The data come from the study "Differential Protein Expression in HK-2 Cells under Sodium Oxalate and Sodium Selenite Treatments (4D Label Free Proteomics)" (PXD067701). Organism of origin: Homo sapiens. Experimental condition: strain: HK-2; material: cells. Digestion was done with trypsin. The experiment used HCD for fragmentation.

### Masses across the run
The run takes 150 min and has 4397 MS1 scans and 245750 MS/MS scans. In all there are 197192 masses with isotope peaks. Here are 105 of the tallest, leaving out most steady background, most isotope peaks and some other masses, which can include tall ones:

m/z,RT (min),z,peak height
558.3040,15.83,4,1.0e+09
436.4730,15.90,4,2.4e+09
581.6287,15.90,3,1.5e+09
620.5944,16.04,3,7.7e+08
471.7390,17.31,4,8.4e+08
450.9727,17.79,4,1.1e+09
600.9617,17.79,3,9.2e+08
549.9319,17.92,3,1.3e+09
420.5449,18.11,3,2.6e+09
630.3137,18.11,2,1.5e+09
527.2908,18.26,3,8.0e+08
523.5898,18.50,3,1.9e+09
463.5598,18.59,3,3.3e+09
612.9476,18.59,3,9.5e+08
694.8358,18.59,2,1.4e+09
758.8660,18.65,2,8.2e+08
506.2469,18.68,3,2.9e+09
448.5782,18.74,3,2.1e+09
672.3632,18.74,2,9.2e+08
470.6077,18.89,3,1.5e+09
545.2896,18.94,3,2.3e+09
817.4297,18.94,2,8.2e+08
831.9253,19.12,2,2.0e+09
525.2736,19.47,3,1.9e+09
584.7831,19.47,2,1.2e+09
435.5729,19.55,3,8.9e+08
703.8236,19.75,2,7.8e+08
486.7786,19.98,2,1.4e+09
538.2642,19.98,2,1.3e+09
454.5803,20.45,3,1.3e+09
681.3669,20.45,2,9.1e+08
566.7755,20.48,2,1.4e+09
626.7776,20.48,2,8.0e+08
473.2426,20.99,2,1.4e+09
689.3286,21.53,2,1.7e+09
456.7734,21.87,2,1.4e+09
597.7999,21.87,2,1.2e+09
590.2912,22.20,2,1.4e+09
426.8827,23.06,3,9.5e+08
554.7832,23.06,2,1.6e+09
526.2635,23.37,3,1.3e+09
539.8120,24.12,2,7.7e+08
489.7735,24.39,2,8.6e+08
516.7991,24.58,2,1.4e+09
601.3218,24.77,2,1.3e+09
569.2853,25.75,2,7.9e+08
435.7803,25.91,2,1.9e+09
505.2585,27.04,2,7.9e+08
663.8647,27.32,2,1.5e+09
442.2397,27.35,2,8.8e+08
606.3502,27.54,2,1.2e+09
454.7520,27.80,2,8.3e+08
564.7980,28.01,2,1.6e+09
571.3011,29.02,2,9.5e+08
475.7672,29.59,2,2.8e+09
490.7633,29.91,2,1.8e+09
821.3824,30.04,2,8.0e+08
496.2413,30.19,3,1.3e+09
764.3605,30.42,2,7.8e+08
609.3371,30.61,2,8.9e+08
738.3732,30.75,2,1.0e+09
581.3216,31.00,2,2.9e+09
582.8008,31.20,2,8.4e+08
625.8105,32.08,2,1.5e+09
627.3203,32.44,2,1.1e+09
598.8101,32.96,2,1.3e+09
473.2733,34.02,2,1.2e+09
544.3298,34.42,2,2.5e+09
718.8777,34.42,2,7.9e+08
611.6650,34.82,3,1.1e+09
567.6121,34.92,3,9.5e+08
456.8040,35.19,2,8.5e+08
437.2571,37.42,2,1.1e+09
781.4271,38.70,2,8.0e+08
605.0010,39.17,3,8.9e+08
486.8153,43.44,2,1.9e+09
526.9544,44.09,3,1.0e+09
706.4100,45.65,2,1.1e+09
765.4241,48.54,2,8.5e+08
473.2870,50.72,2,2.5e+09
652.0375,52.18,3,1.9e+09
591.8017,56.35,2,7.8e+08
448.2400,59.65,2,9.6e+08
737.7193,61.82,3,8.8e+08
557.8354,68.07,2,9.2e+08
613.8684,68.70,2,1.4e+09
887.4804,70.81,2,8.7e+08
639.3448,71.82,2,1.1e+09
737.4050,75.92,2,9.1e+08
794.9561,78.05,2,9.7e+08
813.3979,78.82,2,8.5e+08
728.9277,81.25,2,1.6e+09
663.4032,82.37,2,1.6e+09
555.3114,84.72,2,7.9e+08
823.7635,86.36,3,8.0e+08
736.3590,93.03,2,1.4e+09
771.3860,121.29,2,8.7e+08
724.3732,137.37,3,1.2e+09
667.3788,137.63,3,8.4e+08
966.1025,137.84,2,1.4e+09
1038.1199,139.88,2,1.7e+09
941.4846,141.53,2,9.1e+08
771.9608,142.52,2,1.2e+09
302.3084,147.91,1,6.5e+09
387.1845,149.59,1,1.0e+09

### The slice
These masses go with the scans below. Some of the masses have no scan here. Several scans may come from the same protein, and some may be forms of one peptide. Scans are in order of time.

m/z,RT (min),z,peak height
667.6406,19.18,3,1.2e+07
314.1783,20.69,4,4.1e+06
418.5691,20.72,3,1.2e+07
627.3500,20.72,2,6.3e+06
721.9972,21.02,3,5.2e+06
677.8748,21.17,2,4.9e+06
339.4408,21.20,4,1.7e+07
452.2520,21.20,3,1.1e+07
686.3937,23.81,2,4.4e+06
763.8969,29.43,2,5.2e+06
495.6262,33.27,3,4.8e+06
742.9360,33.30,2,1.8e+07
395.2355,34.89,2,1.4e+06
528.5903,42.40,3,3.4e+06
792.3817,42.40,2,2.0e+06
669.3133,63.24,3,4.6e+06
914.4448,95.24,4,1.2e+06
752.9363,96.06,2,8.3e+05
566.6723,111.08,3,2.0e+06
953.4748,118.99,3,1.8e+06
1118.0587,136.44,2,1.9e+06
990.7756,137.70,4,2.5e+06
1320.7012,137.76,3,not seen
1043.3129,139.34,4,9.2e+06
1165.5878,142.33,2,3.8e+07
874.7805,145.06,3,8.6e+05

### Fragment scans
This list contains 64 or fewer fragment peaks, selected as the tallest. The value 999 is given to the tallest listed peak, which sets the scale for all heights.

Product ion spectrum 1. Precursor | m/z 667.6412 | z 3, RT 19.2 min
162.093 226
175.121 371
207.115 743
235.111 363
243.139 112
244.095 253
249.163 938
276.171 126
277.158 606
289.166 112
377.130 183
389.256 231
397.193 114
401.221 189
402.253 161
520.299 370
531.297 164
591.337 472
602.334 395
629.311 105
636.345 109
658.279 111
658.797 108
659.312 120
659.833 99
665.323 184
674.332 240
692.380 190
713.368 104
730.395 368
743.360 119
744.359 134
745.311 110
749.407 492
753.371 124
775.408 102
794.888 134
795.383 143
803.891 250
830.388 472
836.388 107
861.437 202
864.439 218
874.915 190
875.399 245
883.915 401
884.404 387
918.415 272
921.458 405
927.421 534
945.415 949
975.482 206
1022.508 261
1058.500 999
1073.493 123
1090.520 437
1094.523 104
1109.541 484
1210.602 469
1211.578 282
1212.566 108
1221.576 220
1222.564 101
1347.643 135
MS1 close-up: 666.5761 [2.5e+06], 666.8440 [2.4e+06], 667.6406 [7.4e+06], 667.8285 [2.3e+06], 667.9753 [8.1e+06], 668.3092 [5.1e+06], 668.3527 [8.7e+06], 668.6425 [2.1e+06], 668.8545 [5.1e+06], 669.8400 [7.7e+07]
ID: FSC(cam)TSAHTSTGDGTAMITR
Conf.: 0.99
Protein: Succinate dehydrogenase [ubiquinone] flavoprotein subunit, mitochondrial (SDHA, P31040)
Peaks accounted for:
175.121,y1
276.171,y2
389.256,y3
520.299,y4
591.337,y5
692.380,y6
749.407,y7
864.439,y8
921.458,y9
1022.508,y10
1109.541,y11
1347.643,y13
674.332,y13^2+
753.371,y15^2+
803.891,y16^2+
927.421,y18^2+
235.111,b2
665.323,y13-18^2+
744.359,y15-18^2+
794.888,y16-18^2+
795.383,y16-17^2+
875.399,y17-17^2+
918.415,y18-18^2+
377.130,b3-18
207.115,a2

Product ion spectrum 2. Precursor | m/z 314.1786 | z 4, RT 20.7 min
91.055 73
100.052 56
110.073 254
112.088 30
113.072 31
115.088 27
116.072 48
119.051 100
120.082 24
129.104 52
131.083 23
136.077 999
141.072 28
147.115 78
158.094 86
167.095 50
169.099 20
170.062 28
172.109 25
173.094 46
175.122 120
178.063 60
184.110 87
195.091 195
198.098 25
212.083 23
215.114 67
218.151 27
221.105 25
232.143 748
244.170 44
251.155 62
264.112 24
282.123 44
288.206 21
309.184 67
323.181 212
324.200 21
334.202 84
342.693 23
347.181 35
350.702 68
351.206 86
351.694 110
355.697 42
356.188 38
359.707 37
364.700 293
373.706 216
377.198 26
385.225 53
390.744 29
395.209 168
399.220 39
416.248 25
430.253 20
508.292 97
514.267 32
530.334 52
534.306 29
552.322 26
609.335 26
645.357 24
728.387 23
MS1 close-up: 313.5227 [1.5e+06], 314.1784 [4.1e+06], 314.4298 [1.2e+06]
ID: GHSLLHTLYGR
Conf.: 0.99
Protein: Succinate dehydrogenase [ubiquinone] flavoprotein subunit, mitochondrial (SDHA, P31040)
Peaks accounted for:
175.122,y1
232.143,y2
609.335,y5
195.091,b2
282.123,b3
395.209,b4
508.292,b5
645.357,b6
323.181,b6^2+
373.706,b7^2+
430.253,b8^2+
158.094,y1-17
215.114,y2-17
264.112,b3-18
377.198,b4-18
728.387,b7-18
364.700,b7-18^2+
167.095,a2
251.155,internal-LH
110.073,imm H
112.088,imm R-17
136.077,imm Y

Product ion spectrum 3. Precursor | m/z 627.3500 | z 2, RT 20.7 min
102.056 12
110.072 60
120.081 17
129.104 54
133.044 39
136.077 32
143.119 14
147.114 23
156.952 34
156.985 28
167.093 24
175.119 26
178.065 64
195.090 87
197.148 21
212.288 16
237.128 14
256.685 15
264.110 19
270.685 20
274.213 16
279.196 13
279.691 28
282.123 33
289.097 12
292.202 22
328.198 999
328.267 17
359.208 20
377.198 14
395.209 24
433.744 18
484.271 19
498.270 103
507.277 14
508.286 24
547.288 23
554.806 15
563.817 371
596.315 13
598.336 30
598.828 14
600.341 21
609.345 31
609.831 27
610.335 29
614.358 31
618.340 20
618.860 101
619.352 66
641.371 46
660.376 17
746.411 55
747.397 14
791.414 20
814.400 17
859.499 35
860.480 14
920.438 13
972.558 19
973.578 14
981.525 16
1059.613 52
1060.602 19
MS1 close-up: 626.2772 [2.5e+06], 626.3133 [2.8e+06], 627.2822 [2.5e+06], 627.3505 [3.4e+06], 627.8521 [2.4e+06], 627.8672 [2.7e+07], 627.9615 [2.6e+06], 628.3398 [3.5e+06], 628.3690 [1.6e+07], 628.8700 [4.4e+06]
Same neutral mass as scan 2, at another charge and at about the same time. The peaks in common include scan 2's b2, b3, b4, b5, y1 and y5.
ID: GHSLLHTLYGR
Conf.: 0.90
Protein: Succinate dehydrogenase [ubiquinone] flavoprotein subunit, mitochondrial (SDHA, P31040)
Peaks accounted for:
175.119,y1
609.345,y5
972.558,y8
1059.613,y9
598.828,y10^2+
195.090,b2
282.123,b3
395.209,b4
508.286,b5
746.411,b7
859.499,b8
264.110,b3-18
377.198,b4-18
167.093,a2
618.340,precursor-18^2+
110.072,imm H
136.077,imm Y

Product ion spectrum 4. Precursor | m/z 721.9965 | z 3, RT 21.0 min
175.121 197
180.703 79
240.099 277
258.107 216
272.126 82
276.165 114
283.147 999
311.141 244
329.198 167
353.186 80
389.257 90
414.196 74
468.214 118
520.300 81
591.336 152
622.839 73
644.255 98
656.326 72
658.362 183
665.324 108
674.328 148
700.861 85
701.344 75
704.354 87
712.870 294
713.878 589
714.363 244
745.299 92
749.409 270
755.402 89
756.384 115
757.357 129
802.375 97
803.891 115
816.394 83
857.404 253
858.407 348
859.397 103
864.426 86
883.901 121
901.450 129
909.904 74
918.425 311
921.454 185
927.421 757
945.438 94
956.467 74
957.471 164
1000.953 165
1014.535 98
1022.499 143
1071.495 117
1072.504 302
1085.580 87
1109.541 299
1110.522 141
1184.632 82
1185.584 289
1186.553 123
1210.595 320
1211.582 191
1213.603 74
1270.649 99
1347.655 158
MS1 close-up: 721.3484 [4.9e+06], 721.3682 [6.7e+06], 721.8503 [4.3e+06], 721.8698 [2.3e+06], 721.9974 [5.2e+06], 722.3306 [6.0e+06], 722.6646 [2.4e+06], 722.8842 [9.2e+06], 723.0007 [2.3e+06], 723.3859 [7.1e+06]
Compared with scan 1, the neutral mass is about 163.07 Da heavier. Recurring here: that scan's y8, y9, y10, y11, y13, y13^2+, y16^2+ and y18^2+.
ID: YFSC(cam)TSAHTSTGDGTAMITR
Conf.: 0.99
Protein: Succinate dehydrogenase [ubiquinone] flavoprotein subunit, mitochondrial (SDHA, P31040)
Peaks accounted for:
175.121,y1
276.165,y2
389.257,y3
520.300,y4
591.336,y5
749.409,y7
864.426,y8
921.454,y9
1022.499,y10
1109.541,y11
1210.595,y12
1347.655,y13
674.328,y13^2+
803.891,y16^2+
883.901,y17^2+
927.421,y18^2+
1000.953,y19^2+
311.141,b2
665.324,y13-18^2+
701.344,y14-17^2+
918.425,y18-18^2+
283.147,a2

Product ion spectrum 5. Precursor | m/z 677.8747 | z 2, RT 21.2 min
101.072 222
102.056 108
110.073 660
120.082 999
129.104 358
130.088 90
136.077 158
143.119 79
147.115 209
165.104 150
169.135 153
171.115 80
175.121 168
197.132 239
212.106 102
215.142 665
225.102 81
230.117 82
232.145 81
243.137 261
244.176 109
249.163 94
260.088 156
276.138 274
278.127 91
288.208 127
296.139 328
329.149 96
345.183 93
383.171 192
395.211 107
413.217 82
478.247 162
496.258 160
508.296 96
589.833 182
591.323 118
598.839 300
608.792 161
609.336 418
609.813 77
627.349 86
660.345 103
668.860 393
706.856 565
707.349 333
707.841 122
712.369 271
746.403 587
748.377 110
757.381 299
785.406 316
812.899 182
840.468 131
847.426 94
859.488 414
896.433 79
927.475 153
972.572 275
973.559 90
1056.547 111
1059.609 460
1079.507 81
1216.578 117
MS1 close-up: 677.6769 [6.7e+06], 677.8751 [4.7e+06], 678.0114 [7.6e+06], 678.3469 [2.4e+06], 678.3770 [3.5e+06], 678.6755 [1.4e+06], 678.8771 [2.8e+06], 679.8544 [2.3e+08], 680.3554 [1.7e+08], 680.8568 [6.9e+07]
Against scan 3, this peptide measures about 101.05 Da heavier. Recurring here: that scan's y1, y8, y9 and y10^2+. Shifted by that mass: that scan's b2 to 296.139 (b3 here), b3 to 383.171 (b4 here), b4 to 496.258 (b5 here), b5 to 609.336 (b6 here).
ID: TGHSLLHTLYGR
Conf.: 0.99
Protein: Succinate dehydrogenase [ubiquinone] flavoprotein subunit, mitochondrial (SDHA, P31040)
Peaks accounted for:
175.121,y1
232.145,y2
395.211,y3
508.296,y4
859.488,y7
972.572,y8
1059.609,y9
598.839,y10^2+
627.349,y11^2+
296.139,b3
383.171,b4
496.258,b5
609.336,b6
746.403,b7
589.833,y10-18^2+
278.127,b3-18
478.247,b5-18
591.323,b6-18
668.860,precursor-18^2+
110.073,imm H
136.077,imm Y
Probably co-isolated: ELFQTPVC(cam)TDKPTTHEK, 3+, precursor 677.68. Ions: y1 147.115, b2 243.137, y3 413.217, y6 712.369, y7 840.468, y9 1056.547, y10 1216.578

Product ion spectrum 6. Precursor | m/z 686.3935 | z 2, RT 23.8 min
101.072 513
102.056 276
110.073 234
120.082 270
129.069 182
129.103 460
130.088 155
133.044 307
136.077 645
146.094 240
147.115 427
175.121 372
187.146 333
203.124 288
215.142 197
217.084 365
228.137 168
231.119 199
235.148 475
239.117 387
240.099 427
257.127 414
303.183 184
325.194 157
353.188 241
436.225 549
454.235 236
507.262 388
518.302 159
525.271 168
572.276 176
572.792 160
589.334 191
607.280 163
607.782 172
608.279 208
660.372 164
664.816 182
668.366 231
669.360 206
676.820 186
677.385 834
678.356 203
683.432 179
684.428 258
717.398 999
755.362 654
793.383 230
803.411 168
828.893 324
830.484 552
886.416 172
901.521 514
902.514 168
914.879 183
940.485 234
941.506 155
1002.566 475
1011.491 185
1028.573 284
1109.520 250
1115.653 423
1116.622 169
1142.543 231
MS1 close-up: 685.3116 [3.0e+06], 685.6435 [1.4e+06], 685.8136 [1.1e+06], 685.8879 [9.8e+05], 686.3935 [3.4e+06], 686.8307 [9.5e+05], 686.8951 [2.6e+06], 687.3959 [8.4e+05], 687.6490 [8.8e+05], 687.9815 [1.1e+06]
ID: QQLTALGAAQATAK
Conf.: 0.99
Protein: Prefoldin subunit 5 (PFDN5, Q99471)
Peaks accounted for:
147.115,y1
518.302,y5
589.334,y6
660.372,y7
717.398,y8
830.484,y9
901.521,y10
1002.566,y11
1115.653,y12
257.127,b2
129.103,y1-18
130.088,y1-17
239.117,b2-18
240.099,b2-17
353.188,b3-17
454.235,b4-17
525.271,b5-17
101.072,a1
677.385,precursor-18^2+

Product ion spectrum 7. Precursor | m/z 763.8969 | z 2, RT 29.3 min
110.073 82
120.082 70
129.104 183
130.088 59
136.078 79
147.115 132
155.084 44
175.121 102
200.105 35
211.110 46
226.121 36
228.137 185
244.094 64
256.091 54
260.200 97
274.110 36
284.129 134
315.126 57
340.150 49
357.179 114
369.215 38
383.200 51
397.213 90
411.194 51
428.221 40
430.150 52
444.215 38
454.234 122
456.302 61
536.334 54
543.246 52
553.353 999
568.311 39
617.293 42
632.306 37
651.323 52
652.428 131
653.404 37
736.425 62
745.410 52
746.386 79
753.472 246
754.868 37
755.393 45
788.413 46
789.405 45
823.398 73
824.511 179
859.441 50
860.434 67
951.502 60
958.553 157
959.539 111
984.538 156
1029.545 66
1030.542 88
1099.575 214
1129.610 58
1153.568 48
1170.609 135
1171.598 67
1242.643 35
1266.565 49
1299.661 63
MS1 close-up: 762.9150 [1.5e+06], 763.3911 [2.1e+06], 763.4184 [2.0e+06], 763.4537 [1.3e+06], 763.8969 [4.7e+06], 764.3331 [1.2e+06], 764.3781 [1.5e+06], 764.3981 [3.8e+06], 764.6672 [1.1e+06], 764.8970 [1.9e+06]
ID: LNEADC(cam)ATVPPAIR
Conf.: 0.99
Protein: Succinate dehydrogenase [ubiquinone] flavoprotein subunit, mitochondrial (SDHA, P31040)
Peaks accounted for:
175.121,y1
456.302,y4
553.353,y5
652.428,y6
753.472,y7
824.511,y8
984.538,y9
1099.575,y10
1170.609,y11
1299.661,y12
228.137,b2
357.179,b3
428.221,b4
543.246,b5
536.334,y5-17
1153.568,y11-17
211.110,b2-17
340.150,b3-17
411.194,b4-17
755.393,precursor-17^2+
369.215,internal-ATVP

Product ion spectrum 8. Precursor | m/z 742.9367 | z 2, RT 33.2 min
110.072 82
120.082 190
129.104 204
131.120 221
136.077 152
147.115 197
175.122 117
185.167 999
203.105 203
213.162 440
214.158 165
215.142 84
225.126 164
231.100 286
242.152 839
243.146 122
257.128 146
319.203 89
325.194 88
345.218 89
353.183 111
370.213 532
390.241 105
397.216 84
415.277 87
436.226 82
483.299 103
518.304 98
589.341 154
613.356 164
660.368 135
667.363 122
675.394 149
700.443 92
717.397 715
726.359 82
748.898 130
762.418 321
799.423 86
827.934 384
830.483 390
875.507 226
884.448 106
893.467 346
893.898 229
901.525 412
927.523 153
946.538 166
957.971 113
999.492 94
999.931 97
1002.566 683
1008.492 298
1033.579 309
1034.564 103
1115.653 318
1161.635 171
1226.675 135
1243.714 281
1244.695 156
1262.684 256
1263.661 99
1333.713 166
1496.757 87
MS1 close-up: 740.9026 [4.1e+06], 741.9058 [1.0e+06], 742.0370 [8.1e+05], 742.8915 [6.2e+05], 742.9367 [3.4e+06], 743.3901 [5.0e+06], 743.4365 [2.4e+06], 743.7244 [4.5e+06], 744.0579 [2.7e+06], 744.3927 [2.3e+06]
Compared with scan 6, the neutral mass is about 113.09 Da heavier. Shared peaks include that scan's y5, y6, y7, y8, y9, y10, y11 and y12. Shifted by that mass: scan 6's b2 to 370.213 (b3 here).
ID: IQQLTALGAAQATAK
Conf.: 0.99
Protein: Prefoldin subunit 5 (PFDN5, Q99471)
Peaks accounted for:
147.115,y1
319.203,y3
390.241,y4
518.304,y5
589.341,y6
660.368,y7
717.397,y8
830.483,y9
901.525,y10
1002.566,y11
1115.653,y12
1243.714,y13
242.152,b2
370.213,b3
483.299,b4
129.104,y1-18
1226.675,y13-17
613.356,y13-18^2+
225.126,b2-17
353.183,b3-17
214.158,a2
215.142,internal-LT
257.128,internal-QQ

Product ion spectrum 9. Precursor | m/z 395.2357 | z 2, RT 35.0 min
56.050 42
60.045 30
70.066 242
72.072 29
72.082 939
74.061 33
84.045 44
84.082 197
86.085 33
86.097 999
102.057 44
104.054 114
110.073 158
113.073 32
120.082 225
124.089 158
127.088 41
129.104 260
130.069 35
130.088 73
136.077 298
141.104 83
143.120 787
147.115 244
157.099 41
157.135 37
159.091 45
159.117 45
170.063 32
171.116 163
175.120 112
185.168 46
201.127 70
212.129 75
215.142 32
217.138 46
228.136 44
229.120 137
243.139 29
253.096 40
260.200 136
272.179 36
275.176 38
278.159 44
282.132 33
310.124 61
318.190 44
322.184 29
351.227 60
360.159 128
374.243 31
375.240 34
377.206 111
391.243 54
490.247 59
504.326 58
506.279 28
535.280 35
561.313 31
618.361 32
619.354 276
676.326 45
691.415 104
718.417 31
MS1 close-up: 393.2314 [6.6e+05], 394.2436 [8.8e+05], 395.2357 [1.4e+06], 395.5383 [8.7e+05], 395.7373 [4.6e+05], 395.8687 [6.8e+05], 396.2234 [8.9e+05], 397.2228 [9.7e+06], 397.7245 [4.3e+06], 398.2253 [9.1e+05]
ID: AVDLMLK
Conf.: 0.99
Protein: Tubulin--tyrosine ligase-like protein 12 (TTLL12, Q14166)
Peaks accounted for:
147.115,y1
260.200,y2
391.243,y3
504.326,y4
619.354,y5
718.417,y6
171.116,b2
129.104,y1-18
130.088,y1-17
143.120,a2
201.127,internal-DL-28
229.120,internal-DL
72.082,imm V
84.082,imm K-17
86.097,imm L/I
104.054,imm M

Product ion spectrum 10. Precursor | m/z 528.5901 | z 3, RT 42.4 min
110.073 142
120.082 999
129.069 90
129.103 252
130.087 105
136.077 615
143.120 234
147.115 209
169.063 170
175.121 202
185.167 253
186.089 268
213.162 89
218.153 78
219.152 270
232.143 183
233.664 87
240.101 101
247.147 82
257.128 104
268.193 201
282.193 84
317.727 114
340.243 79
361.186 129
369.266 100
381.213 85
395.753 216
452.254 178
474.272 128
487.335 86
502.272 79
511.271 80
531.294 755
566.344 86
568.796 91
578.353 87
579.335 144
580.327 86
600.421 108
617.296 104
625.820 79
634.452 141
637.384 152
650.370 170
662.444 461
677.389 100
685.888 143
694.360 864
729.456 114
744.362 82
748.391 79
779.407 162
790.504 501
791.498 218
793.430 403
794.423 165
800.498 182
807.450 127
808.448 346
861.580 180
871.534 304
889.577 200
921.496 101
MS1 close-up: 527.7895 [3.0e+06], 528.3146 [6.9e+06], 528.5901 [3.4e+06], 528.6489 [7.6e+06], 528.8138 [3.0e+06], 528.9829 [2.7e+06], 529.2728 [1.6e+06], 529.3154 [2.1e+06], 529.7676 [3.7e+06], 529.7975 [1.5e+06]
ID: EGFNDELEAFKER
Conf.: 0.85
Other candidates: another sequence or form (prob. 0.15)
Protein: Hsp90 co-chaperone Cdc37 (CDC37, Q16543)
Peaks accounted for:
175.121,y1
579.335,y4
650.370,y5
779.407,y6
511.271,y8^2+
568.796,y9^2+
625.820,y10^2+
502.272,y8-18^2+
617.296,y10-17^2+
169.063,b2-18
120.082,imm F

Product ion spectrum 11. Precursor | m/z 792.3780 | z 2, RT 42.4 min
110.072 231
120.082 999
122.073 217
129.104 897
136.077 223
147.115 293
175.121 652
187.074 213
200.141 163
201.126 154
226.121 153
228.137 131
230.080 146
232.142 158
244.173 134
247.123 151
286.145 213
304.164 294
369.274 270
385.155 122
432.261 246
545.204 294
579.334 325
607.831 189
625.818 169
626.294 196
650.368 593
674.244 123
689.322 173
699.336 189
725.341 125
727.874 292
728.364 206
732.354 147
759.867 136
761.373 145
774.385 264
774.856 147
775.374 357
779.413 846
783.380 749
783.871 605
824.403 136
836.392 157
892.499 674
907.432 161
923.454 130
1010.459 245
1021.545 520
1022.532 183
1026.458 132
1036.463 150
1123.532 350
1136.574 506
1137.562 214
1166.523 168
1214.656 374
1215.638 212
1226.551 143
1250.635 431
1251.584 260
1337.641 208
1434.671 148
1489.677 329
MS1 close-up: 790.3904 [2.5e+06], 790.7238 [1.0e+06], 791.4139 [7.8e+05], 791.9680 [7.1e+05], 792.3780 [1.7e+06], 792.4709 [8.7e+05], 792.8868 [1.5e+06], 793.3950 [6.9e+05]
Same neutral mass as scan 10, at another charge and at about the same time. Recurring here: that scan's y1, y4, y5, y6 and y10^2+.
ID: EGFNDELEAFKER
Conf.: 0.99
Protein: Hsp90 co-chaperone Cdc37 (CDC37, Q16543)
Peaks accounted for:
175.121,y1
304.164,y2
432.261,y3
579.334,y4
650.368,y5
779.413,y6
892.499,y7
1021.545,y8
1136.574,y9
625.818,y10^2+
187.074,b2
545.204,b5-18
674.244,b6-18
783.380,precursor-18^2+
783.871,precursor-17^2+
230.080,internal-ND
120.082,imm F

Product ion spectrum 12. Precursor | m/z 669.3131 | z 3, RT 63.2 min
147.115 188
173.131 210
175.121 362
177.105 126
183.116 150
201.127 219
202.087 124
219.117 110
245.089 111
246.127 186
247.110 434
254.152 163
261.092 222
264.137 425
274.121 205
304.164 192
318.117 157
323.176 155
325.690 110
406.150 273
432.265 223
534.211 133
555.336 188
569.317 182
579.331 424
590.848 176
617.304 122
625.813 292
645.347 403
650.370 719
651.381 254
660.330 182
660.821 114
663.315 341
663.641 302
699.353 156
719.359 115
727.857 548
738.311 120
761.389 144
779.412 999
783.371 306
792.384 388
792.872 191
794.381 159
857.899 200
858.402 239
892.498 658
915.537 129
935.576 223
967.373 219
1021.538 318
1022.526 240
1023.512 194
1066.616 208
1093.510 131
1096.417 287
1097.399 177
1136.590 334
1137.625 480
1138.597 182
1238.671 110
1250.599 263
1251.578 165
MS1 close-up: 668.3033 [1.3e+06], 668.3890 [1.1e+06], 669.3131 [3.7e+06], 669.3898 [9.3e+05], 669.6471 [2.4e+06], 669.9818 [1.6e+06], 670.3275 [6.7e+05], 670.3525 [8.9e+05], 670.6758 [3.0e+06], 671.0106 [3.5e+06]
Relative to scan 10, the neutral mass is about 422.17 Da heavier. Shared peaks include scan 10's y1, y4, y5, y6 and y10^2+.
ID: QYMEGFNDELEAFKER
Conf.: 0.99
Protein: Hsp90 co-chaperone Cdc37 (CDC37, Q16543)
Peaks accounted for:
175.121,y1
304.164,y2
432.265,y3
579.331,y4
650.370,y5
325.690,y5^2+
779.412,y6
892.498,y7
1021.538,y8
1250.599,y10
625.813,y10^2+
699.353,y11^2+
727.857,y12^2+
792.384,y13^2+
857.899,y14^2+
617.304,y10-17^2+
783.371,y13-18^2+
274.121,b2-18
406.150,b3-17
534.211,b4-18
967.373,b8-18
1096.417,b9-18
1097.399,b9-17
264.137,a2
663.315,precursor-18^3+
663.641,precursor-17^3+
219.117,internal-AF
261.092,internal-ME
318.117,internal-MEG
858.402,y14^2+ iso1

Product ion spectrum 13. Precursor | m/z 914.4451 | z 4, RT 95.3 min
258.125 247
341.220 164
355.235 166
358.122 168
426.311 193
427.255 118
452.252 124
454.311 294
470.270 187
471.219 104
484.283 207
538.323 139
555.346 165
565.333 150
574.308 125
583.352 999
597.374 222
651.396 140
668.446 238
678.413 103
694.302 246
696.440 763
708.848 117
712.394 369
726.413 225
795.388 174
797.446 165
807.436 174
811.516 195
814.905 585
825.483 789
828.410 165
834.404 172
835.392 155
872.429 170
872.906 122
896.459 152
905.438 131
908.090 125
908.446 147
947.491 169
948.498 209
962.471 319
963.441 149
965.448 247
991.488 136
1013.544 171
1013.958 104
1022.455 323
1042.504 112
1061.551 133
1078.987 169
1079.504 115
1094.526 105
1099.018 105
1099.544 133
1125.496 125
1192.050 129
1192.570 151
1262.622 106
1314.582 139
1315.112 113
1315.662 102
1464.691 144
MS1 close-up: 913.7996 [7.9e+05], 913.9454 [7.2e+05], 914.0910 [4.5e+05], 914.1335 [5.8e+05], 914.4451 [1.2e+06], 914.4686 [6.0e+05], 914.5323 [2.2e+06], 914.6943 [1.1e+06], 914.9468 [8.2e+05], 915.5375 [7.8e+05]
ID: GWEWSDHKPLNFLN(deam)WDPDRPSAPTIGGSSC(cam)AR
Conf.: 0.35
Other candidates: GWEWSDHKPLNFLNWDPDRPSAPTIGGSSC(cam)AR picked at isotope +1 (prob. 0.20); another sequence or form (prob. 0.45)
The 1 Da shift has two readings: isotope or deamidation.
Protein: Lymphocyte antigen 75 (LY75, O60449), if the peptide is right
Peaks accounted for (first sequence):
694.302,y7
708.848,y14^2+
814.905,y16^2+
965.448,y18^2+
1079.504,y20^2+
1315.112,y24^2+
1013.958,b16^2+

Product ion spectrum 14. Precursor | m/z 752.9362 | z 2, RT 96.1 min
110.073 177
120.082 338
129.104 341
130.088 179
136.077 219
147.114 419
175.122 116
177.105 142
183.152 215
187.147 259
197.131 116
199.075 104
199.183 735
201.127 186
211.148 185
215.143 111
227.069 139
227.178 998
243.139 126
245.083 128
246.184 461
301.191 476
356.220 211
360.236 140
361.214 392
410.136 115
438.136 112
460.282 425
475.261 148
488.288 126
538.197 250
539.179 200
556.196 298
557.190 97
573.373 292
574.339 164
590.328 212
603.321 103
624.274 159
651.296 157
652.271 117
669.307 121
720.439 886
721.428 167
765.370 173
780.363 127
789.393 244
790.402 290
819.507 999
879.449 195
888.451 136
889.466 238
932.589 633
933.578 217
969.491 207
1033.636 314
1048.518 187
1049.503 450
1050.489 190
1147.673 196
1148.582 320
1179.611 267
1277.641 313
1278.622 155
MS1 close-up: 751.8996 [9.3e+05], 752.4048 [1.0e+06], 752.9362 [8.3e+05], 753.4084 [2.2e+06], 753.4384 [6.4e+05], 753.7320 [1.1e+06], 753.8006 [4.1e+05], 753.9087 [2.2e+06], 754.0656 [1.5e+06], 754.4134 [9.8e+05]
ID: unknown

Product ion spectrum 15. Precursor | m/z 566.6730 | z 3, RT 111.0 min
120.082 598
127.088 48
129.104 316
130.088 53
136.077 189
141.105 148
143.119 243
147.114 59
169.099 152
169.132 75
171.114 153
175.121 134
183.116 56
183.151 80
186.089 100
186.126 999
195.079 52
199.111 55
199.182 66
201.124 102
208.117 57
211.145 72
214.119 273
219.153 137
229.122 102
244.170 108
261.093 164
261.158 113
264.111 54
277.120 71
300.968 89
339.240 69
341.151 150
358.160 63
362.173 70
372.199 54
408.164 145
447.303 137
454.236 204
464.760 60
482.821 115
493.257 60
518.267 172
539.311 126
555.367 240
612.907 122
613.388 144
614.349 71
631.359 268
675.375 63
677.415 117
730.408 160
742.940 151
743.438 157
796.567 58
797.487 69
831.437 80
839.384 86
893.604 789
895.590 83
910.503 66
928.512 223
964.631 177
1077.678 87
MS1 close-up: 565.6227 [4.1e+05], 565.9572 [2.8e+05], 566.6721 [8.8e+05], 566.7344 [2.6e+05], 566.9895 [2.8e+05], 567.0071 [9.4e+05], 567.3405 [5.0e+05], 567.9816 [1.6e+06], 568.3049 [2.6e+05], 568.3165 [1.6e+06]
ID: NVMEFLAPLKPVAIR
Conf.: 0.99
Protein: Probable RNA-binding protein 19 (RBM19, Q9Y4C8)
Peaks accounted for:
175.121,y1
555.367,y5
893.604,y8
447.303,y8^2+
964.631,y9
482.821,y9^2+
612.907,y11^2+
677.415,y12^2+
742.940,y13^2+
214.119,b2
186.126,a2
143.119,internal-VA-28
169.099,internal-AP
171.114,internal-VA
183.151,internal-PL-28
211.145,internal-PL
261.093,internal-ME
277.120,internal-EF
339.240,internal-PLK
408.164,internal-MEF
120.082,imm F
743.438,y13^2+ iso1

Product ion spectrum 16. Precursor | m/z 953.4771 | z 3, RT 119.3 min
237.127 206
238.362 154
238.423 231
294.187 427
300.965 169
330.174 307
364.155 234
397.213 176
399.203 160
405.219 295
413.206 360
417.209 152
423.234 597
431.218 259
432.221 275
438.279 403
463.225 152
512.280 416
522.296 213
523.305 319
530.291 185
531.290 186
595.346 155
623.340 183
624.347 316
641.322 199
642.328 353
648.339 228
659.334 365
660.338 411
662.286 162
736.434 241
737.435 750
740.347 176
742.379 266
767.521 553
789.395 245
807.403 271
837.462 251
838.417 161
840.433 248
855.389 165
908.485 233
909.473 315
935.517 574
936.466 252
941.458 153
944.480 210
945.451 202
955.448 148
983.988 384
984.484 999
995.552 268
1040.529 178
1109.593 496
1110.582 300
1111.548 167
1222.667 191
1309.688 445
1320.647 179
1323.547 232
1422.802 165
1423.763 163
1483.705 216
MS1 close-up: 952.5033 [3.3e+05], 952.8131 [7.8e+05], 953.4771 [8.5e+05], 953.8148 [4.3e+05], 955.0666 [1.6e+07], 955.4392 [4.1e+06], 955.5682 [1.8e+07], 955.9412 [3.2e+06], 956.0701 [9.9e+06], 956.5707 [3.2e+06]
ID: EAYVSC(cam)QNQGADLLSINSAAELTYLK
Conf.: 0.90
Protein: Lymphocyte antigen 75 (LY75, O60449)
Peaks accounted for:
995.552,y9
1109.593,y10
1222.667,y11
1422.802,y13
364.155,b3
463.225,b4
1323.547,b12
1320.647,y24-18^2+

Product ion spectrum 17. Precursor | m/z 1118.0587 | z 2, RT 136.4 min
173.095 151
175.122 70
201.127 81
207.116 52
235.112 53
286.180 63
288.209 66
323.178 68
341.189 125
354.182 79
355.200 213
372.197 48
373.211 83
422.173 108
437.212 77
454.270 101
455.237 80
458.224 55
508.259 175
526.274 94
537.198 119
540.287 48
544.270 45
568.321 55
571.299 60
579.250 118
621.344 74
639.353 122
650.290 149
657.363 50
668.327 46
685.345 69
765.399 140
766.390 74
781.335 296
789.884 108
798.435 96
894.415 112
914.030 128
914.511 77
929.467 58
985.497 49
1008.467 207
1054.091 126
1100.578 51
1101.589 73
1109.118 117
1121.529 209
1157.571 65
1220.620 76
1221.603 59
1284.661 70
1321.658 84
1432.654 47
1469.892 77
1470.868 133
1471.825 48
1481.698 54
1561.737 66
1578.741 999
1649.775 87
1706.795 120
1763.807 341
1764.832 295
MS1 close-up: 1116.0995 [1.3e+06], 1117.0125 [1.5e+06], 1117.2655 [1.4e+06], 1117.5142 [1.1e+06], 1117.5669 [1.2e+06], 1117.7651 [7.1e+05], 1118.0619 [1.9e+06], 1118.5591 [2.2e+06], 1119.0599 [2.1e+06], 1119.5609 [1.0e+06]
ID: TALSVGGAPC(cam)TVLNIMLDC(cam)DK
Conf.: 0.99
Protein: Beta-1,4-galactosyltransferase 7 (B4GALT7, Q9UBV7)
Peaks accounted for:
422.173,y3
537.198,y4
650.290,y5
781.335,y6
894.415,y7
1008.467,y8
1121.529,y9
1220.620,y10
1321.658,y11
1481.698,y12
1578.741,y13
789.884,y13^2+
1649.775,y14
1706.795,y15
1763.807,y16
173.095,b2
286.180,b3
373.211,b4
657.363,b8
1561.737,y13-17
355.200,b4-18
454.270,b5-18
568.321,b7-18
639.353,b8-18
201.127,internal-LS
571.299,internal-PC(cam)TVL
685.345,internal-PC(cam)TVLN

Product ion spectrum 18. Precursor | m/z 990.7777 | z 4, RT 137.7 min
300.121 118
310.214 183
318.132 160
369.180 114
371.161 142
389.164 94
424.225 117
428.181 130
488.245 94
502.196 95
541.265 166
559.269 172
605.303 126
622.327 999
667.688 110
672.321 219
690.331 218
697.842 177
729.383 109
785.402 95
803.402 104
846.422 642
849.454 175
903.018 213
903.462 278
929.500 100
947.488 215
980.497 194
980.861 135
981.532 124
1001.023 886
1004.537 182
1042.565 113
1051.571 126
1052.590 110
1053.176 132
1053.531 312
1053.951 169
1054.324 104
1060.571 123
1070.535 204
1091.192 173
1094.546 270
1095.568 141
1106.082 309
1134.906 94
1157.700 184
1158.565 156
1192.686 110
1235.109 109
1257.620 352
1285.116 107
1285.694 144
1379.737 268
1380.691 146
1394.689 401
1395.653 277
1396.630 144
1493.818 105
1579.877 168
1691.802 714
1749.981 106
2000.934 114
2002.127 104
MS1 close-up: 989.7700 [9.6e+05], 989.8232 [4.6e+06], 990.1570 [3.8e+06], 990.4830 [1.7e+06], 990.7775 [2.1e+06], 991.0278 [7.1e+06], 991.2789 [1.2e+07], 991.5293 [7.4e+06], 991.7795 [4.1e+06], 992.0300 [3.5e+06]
ID: GISETAMIFAGVDVTKEPIPVLPTVHYNMGGIPTNYK
Conf.: 0.90
Protein: Succinate dehydrogenase [ubiquinone] flavoprotein subunit, mitochondrial (SDHA, P31040)
Peaks accounted for:
424.225,y3
622.327,y5
849.454,y8
980.497,y9
1094.546,y10
1257.620,y11
1394.689,y12
697.842,y12^2+
1691.802,y15
846.422,y15^2+
1001.023,y18^2+
667.688,y18^3+
1106.082,y20^2+
488.245,b5
559.269,b6
690.331,b7
803.402,b8
605.303,y5-17
369.180,b4-18
541.265,b6-18
672.321,b7-18
785.402,b8-18
300.121,internal-SET-18
310.214,internal-IPV
318.132,internal-SET

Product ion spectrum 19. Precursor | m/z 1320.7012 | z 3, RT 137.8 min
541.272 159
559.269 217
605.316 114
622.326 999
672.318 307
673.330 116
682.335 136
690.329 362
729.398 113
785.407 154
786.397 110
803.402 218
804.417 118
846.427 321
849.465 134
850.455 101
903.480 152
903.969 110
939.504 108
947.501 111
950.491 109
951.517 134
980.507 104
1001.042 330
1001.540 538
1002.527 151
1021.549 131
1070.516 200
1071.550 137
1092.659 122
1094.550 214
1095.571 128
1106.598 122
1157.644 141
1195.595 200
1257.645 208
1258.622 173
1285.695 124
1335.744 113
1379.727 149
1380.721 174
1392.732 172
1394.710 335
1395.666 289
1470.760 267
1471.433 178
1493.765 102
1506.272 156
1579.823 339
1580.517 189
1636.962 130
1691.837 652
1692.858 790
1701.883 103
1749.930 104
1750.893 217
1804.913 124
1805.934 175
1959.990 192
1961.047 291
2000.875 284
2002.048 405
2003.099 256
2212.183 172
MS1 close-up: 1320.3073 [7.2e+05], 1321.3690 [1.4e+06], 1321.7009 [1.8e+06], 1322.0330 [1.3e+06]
The same neutral mass as scan 18, in a different charge state and at about the same time. Shared peaks include scan 18's b7, b8, y5, y8, y10, y15, y15^2+ and y18^2+.
ID: GISETAMIFAGVDVTKEPIPVLPTVHYNMGGIPTNYK
Conf.: 0.60
Other candidates: another sequence or form (prob. 0.40)
Protein: Succinate dehydrogenase [ubiquinone] flavoprotein subunit, mitochondrial (SDHA, P31040), if the peptide is right
Peaks accounted for:
622.326,y5
849.465,y8
1094.550,y10
1691.837,y15
846.427,y15^2+
1804.913,y16
1001.042,y18^2+
559.269,b6
690.329,b7
803.402,b8
1959.990,b19
980.507,b19^2+
1692.858,y31-17^2+
541.272,b6-18
672.318,b7-18
1001.540,y18^2+ iso1

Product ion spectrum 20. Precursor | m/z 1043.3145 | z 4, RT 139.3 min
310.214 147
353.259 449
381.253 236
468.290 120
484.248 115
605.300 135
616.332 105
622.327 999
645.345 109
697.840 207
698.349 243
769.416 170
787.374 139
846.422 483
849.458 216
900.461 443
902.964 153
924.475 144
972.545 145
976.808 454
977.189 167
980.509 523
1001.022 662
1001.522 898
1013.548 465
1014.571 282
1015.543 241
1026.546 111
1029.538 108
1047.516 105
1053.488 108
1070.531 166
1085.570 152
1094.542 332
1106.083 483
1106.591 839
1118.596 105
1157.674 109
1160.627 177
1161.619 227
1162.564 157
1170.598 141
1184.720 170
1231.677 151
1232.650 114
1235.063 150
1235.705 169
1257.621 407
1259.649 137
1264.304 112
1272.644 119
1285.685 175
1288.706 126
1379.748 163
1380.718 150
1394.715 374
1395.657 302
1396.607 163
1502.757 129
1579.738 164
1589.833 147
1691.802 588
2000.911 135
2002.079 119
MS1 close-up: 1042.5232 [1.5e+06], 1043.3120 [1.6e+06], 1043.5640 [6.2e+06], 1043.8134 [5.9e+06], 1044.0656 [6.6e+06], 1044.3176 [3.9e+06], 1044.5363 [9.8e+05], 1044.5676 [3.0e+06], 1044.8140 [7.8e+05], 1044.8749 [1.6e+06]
Relative to scan 18, the neutral mass is about 210.15 Da heavier. Shared peaks include scan 18's y8, y10, y11, y12^2+, y15, y15^2+, y18^2+ and y20^2+. Moved by the same mass: scan 18's b6 to 769.416 (b8 here), b7 to 900.461 (b9 here), b8 to 1013.548 (b10 here).
ID: LPGISETAMIFAGVDVTKEPIPVLPTVHYNMGGIPTNYK
Conf.: 0.90
Protein: Succinate dehydrogenase [ubiquinone] flavoprotein subunit, mitochondrial (SDHA, P31040)
Peaks accounted for:
622.327,y5
849.458,y8
1094.542,y10
1257.621,y11
697.840,y12^2+
1691.802,y15
846.422,y15^2+
902.964,y16^2+
1001.022,y18^2+
1106.083,y20^2+
1170.598,y21^2+
381.253,b4
468.290,b5
769.416,b8
900.461,b9
1013.548,b10
1160.627,b11
1502.757,b15
980.509,b19^2+
1085.570,b21^2+
1288.706,b25^2+
605.300,y5-17
1161.619,y21-18^2+
1231.677,b24-17^2+
1379.748,b27-18^2+
353.259,a4
310.214,internal-IPV
484.248,internal-PGISE
1001.522,y18^2+ iso1
1106.591,y20^2+ iso1

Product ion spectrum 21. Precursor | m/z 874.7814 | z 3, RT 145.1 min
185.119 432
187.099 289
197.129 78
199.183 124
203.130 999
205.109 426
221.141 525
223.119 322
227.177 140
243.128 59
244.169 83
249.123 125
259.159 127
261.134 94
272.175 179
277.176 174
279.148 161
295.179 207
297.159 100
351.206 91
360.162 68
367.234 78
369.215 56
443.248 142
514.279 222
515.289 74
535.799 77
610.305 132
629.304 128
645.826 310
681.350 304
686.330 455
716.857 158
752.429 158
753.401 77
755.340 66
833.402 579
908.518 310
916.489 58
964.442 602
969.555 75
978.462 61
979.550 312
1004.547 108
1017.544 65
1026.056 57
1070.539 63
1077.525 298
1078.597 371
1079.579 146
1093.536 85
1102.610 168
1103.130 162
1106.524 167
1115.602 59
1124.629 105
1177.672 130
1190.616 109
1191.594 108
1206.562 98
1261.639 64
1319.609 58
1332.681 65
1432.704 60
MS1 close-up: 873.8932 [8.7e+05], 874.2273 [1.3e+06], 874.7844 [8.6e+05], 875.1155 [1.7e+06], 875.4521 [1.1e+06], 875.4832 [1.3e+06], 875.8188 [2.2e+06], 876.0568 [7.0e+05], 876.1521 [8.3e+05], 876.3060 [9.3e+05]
ID: LIESTSTMDGAIAAALLMFGDAGGGPR
Conf.: 0.99
Protein: SWI/SNF-related matrix-associated actin-dependent regulator of chromatin subfamily A containing DEAD/H box 1 (SMARCAD1, Q9H4L7)
Peaks accounted for:
272.175,y2
514.279,y6
629.304,y7
686.330,y8
833.402,y9
964.442,y10
1077.525,y11
1190.616,y12
1261.639,y13
1332.681,y14
227.177,b2
443.248,b4
978.462,b9
1106.524,b11
1432.704,b15
249.123,y6-17^2+
199.183,a2

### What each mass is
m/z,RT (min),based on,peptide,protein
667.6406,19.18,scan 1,FSC(cam)TSAHTSTGDGTAMITR,SDHA
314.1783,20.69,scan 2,GHSLLHTLYGR,SDHA
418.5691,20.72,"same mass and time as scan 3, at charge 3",GHSLLHTLYGR,SDHA
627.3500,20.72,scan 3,GHSLLHTLYGR,SDHA
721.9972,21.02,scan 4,YFSC(cam)TSAHTSTGDGTAMITR,SDHA
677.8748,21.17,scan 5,TGHSLLHTLYGR,SDHA
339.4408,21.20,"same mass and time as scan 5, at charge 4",TGHSLLHTLYGR,SDHA
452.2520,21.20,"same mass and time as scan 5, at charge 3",TGHSLLHTLYGR,SDHA
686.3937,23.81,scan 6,QQLTALGAAQATAK,PFDN5
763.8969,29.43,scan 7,LNEADC(cam)ATVPPAIR,SDHA
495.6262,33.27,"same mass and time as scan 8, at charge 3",IQQLTALGAAQATAK,PFDN5
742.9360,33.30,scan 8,IQQLTALGAAQATAK,PFDN5
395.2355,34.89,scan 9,AVDLMLK,TTLL12
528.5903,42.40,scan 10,EGFNDELEAFKER,CDC37
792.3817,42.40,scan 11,EGFNDELEAFKER,CDC37
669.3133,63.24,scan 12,QYMEGFNDELEAFKER,CDC37
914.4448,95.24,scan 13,GWEWSDHKPLNFLN(deam)WDPDRPSAPTIGGSSC(cam)AR (only a guess),"LY75, if the peptide is right"
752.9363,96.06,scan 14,not assigned,-
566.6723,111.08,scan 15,NVMEFLAPLKPVAIR,RBM19
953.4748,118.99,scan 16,EAYVSC(cam)QNQGADLLSINSAAELTYLK,LY75
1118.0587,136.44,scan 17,TALSVGGAPC(cam)TVLNIMLDC(cam)DK,B4GALT7
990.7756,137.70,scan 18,GISETAMIFAGVDVTKEPIPVLPTVHYNMGGIPTNYK,SDHA
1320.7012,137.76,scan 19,GISETAMIFAGVDVTKEPIPVLPTVHYNMGGIPTNYK (uncertain),"SDHA, if the peptide is right"
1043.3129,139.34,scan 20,LPGISETAMIFAGVDVTKEPIPVLPTVHYNMGGIPTNYK,SDHA
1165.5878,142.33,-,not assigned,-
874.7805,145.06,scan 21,LIESTSTMDGAIAAALLMFGDAGGGPR,SMARCAD1

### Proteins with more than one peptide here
- Scans 1, 2, 3, 4, 5, 7, 18 and 20: 7 peptides of Succinate dehydrogenase [ubiquinone] flavoprotein subunit, mitochondrial (SDHA, P31040). These scans cover residues 196-207, 263-282, 380-418 and 649-662 of its 664 residues. Scan 19 may belong here too.
- Scans 6 and 8: 2 peptides of Prefoldin subunit 5 (PFDN5, Q99471). These scans cover residues 139-153 of its 154 residues.
- Scans 10, 11 and 12: 2 peptides of Hsp90 co-chaperone Cdc37 (CDC37, Q16543). These scans cover residues 247-262 of its 378 residues.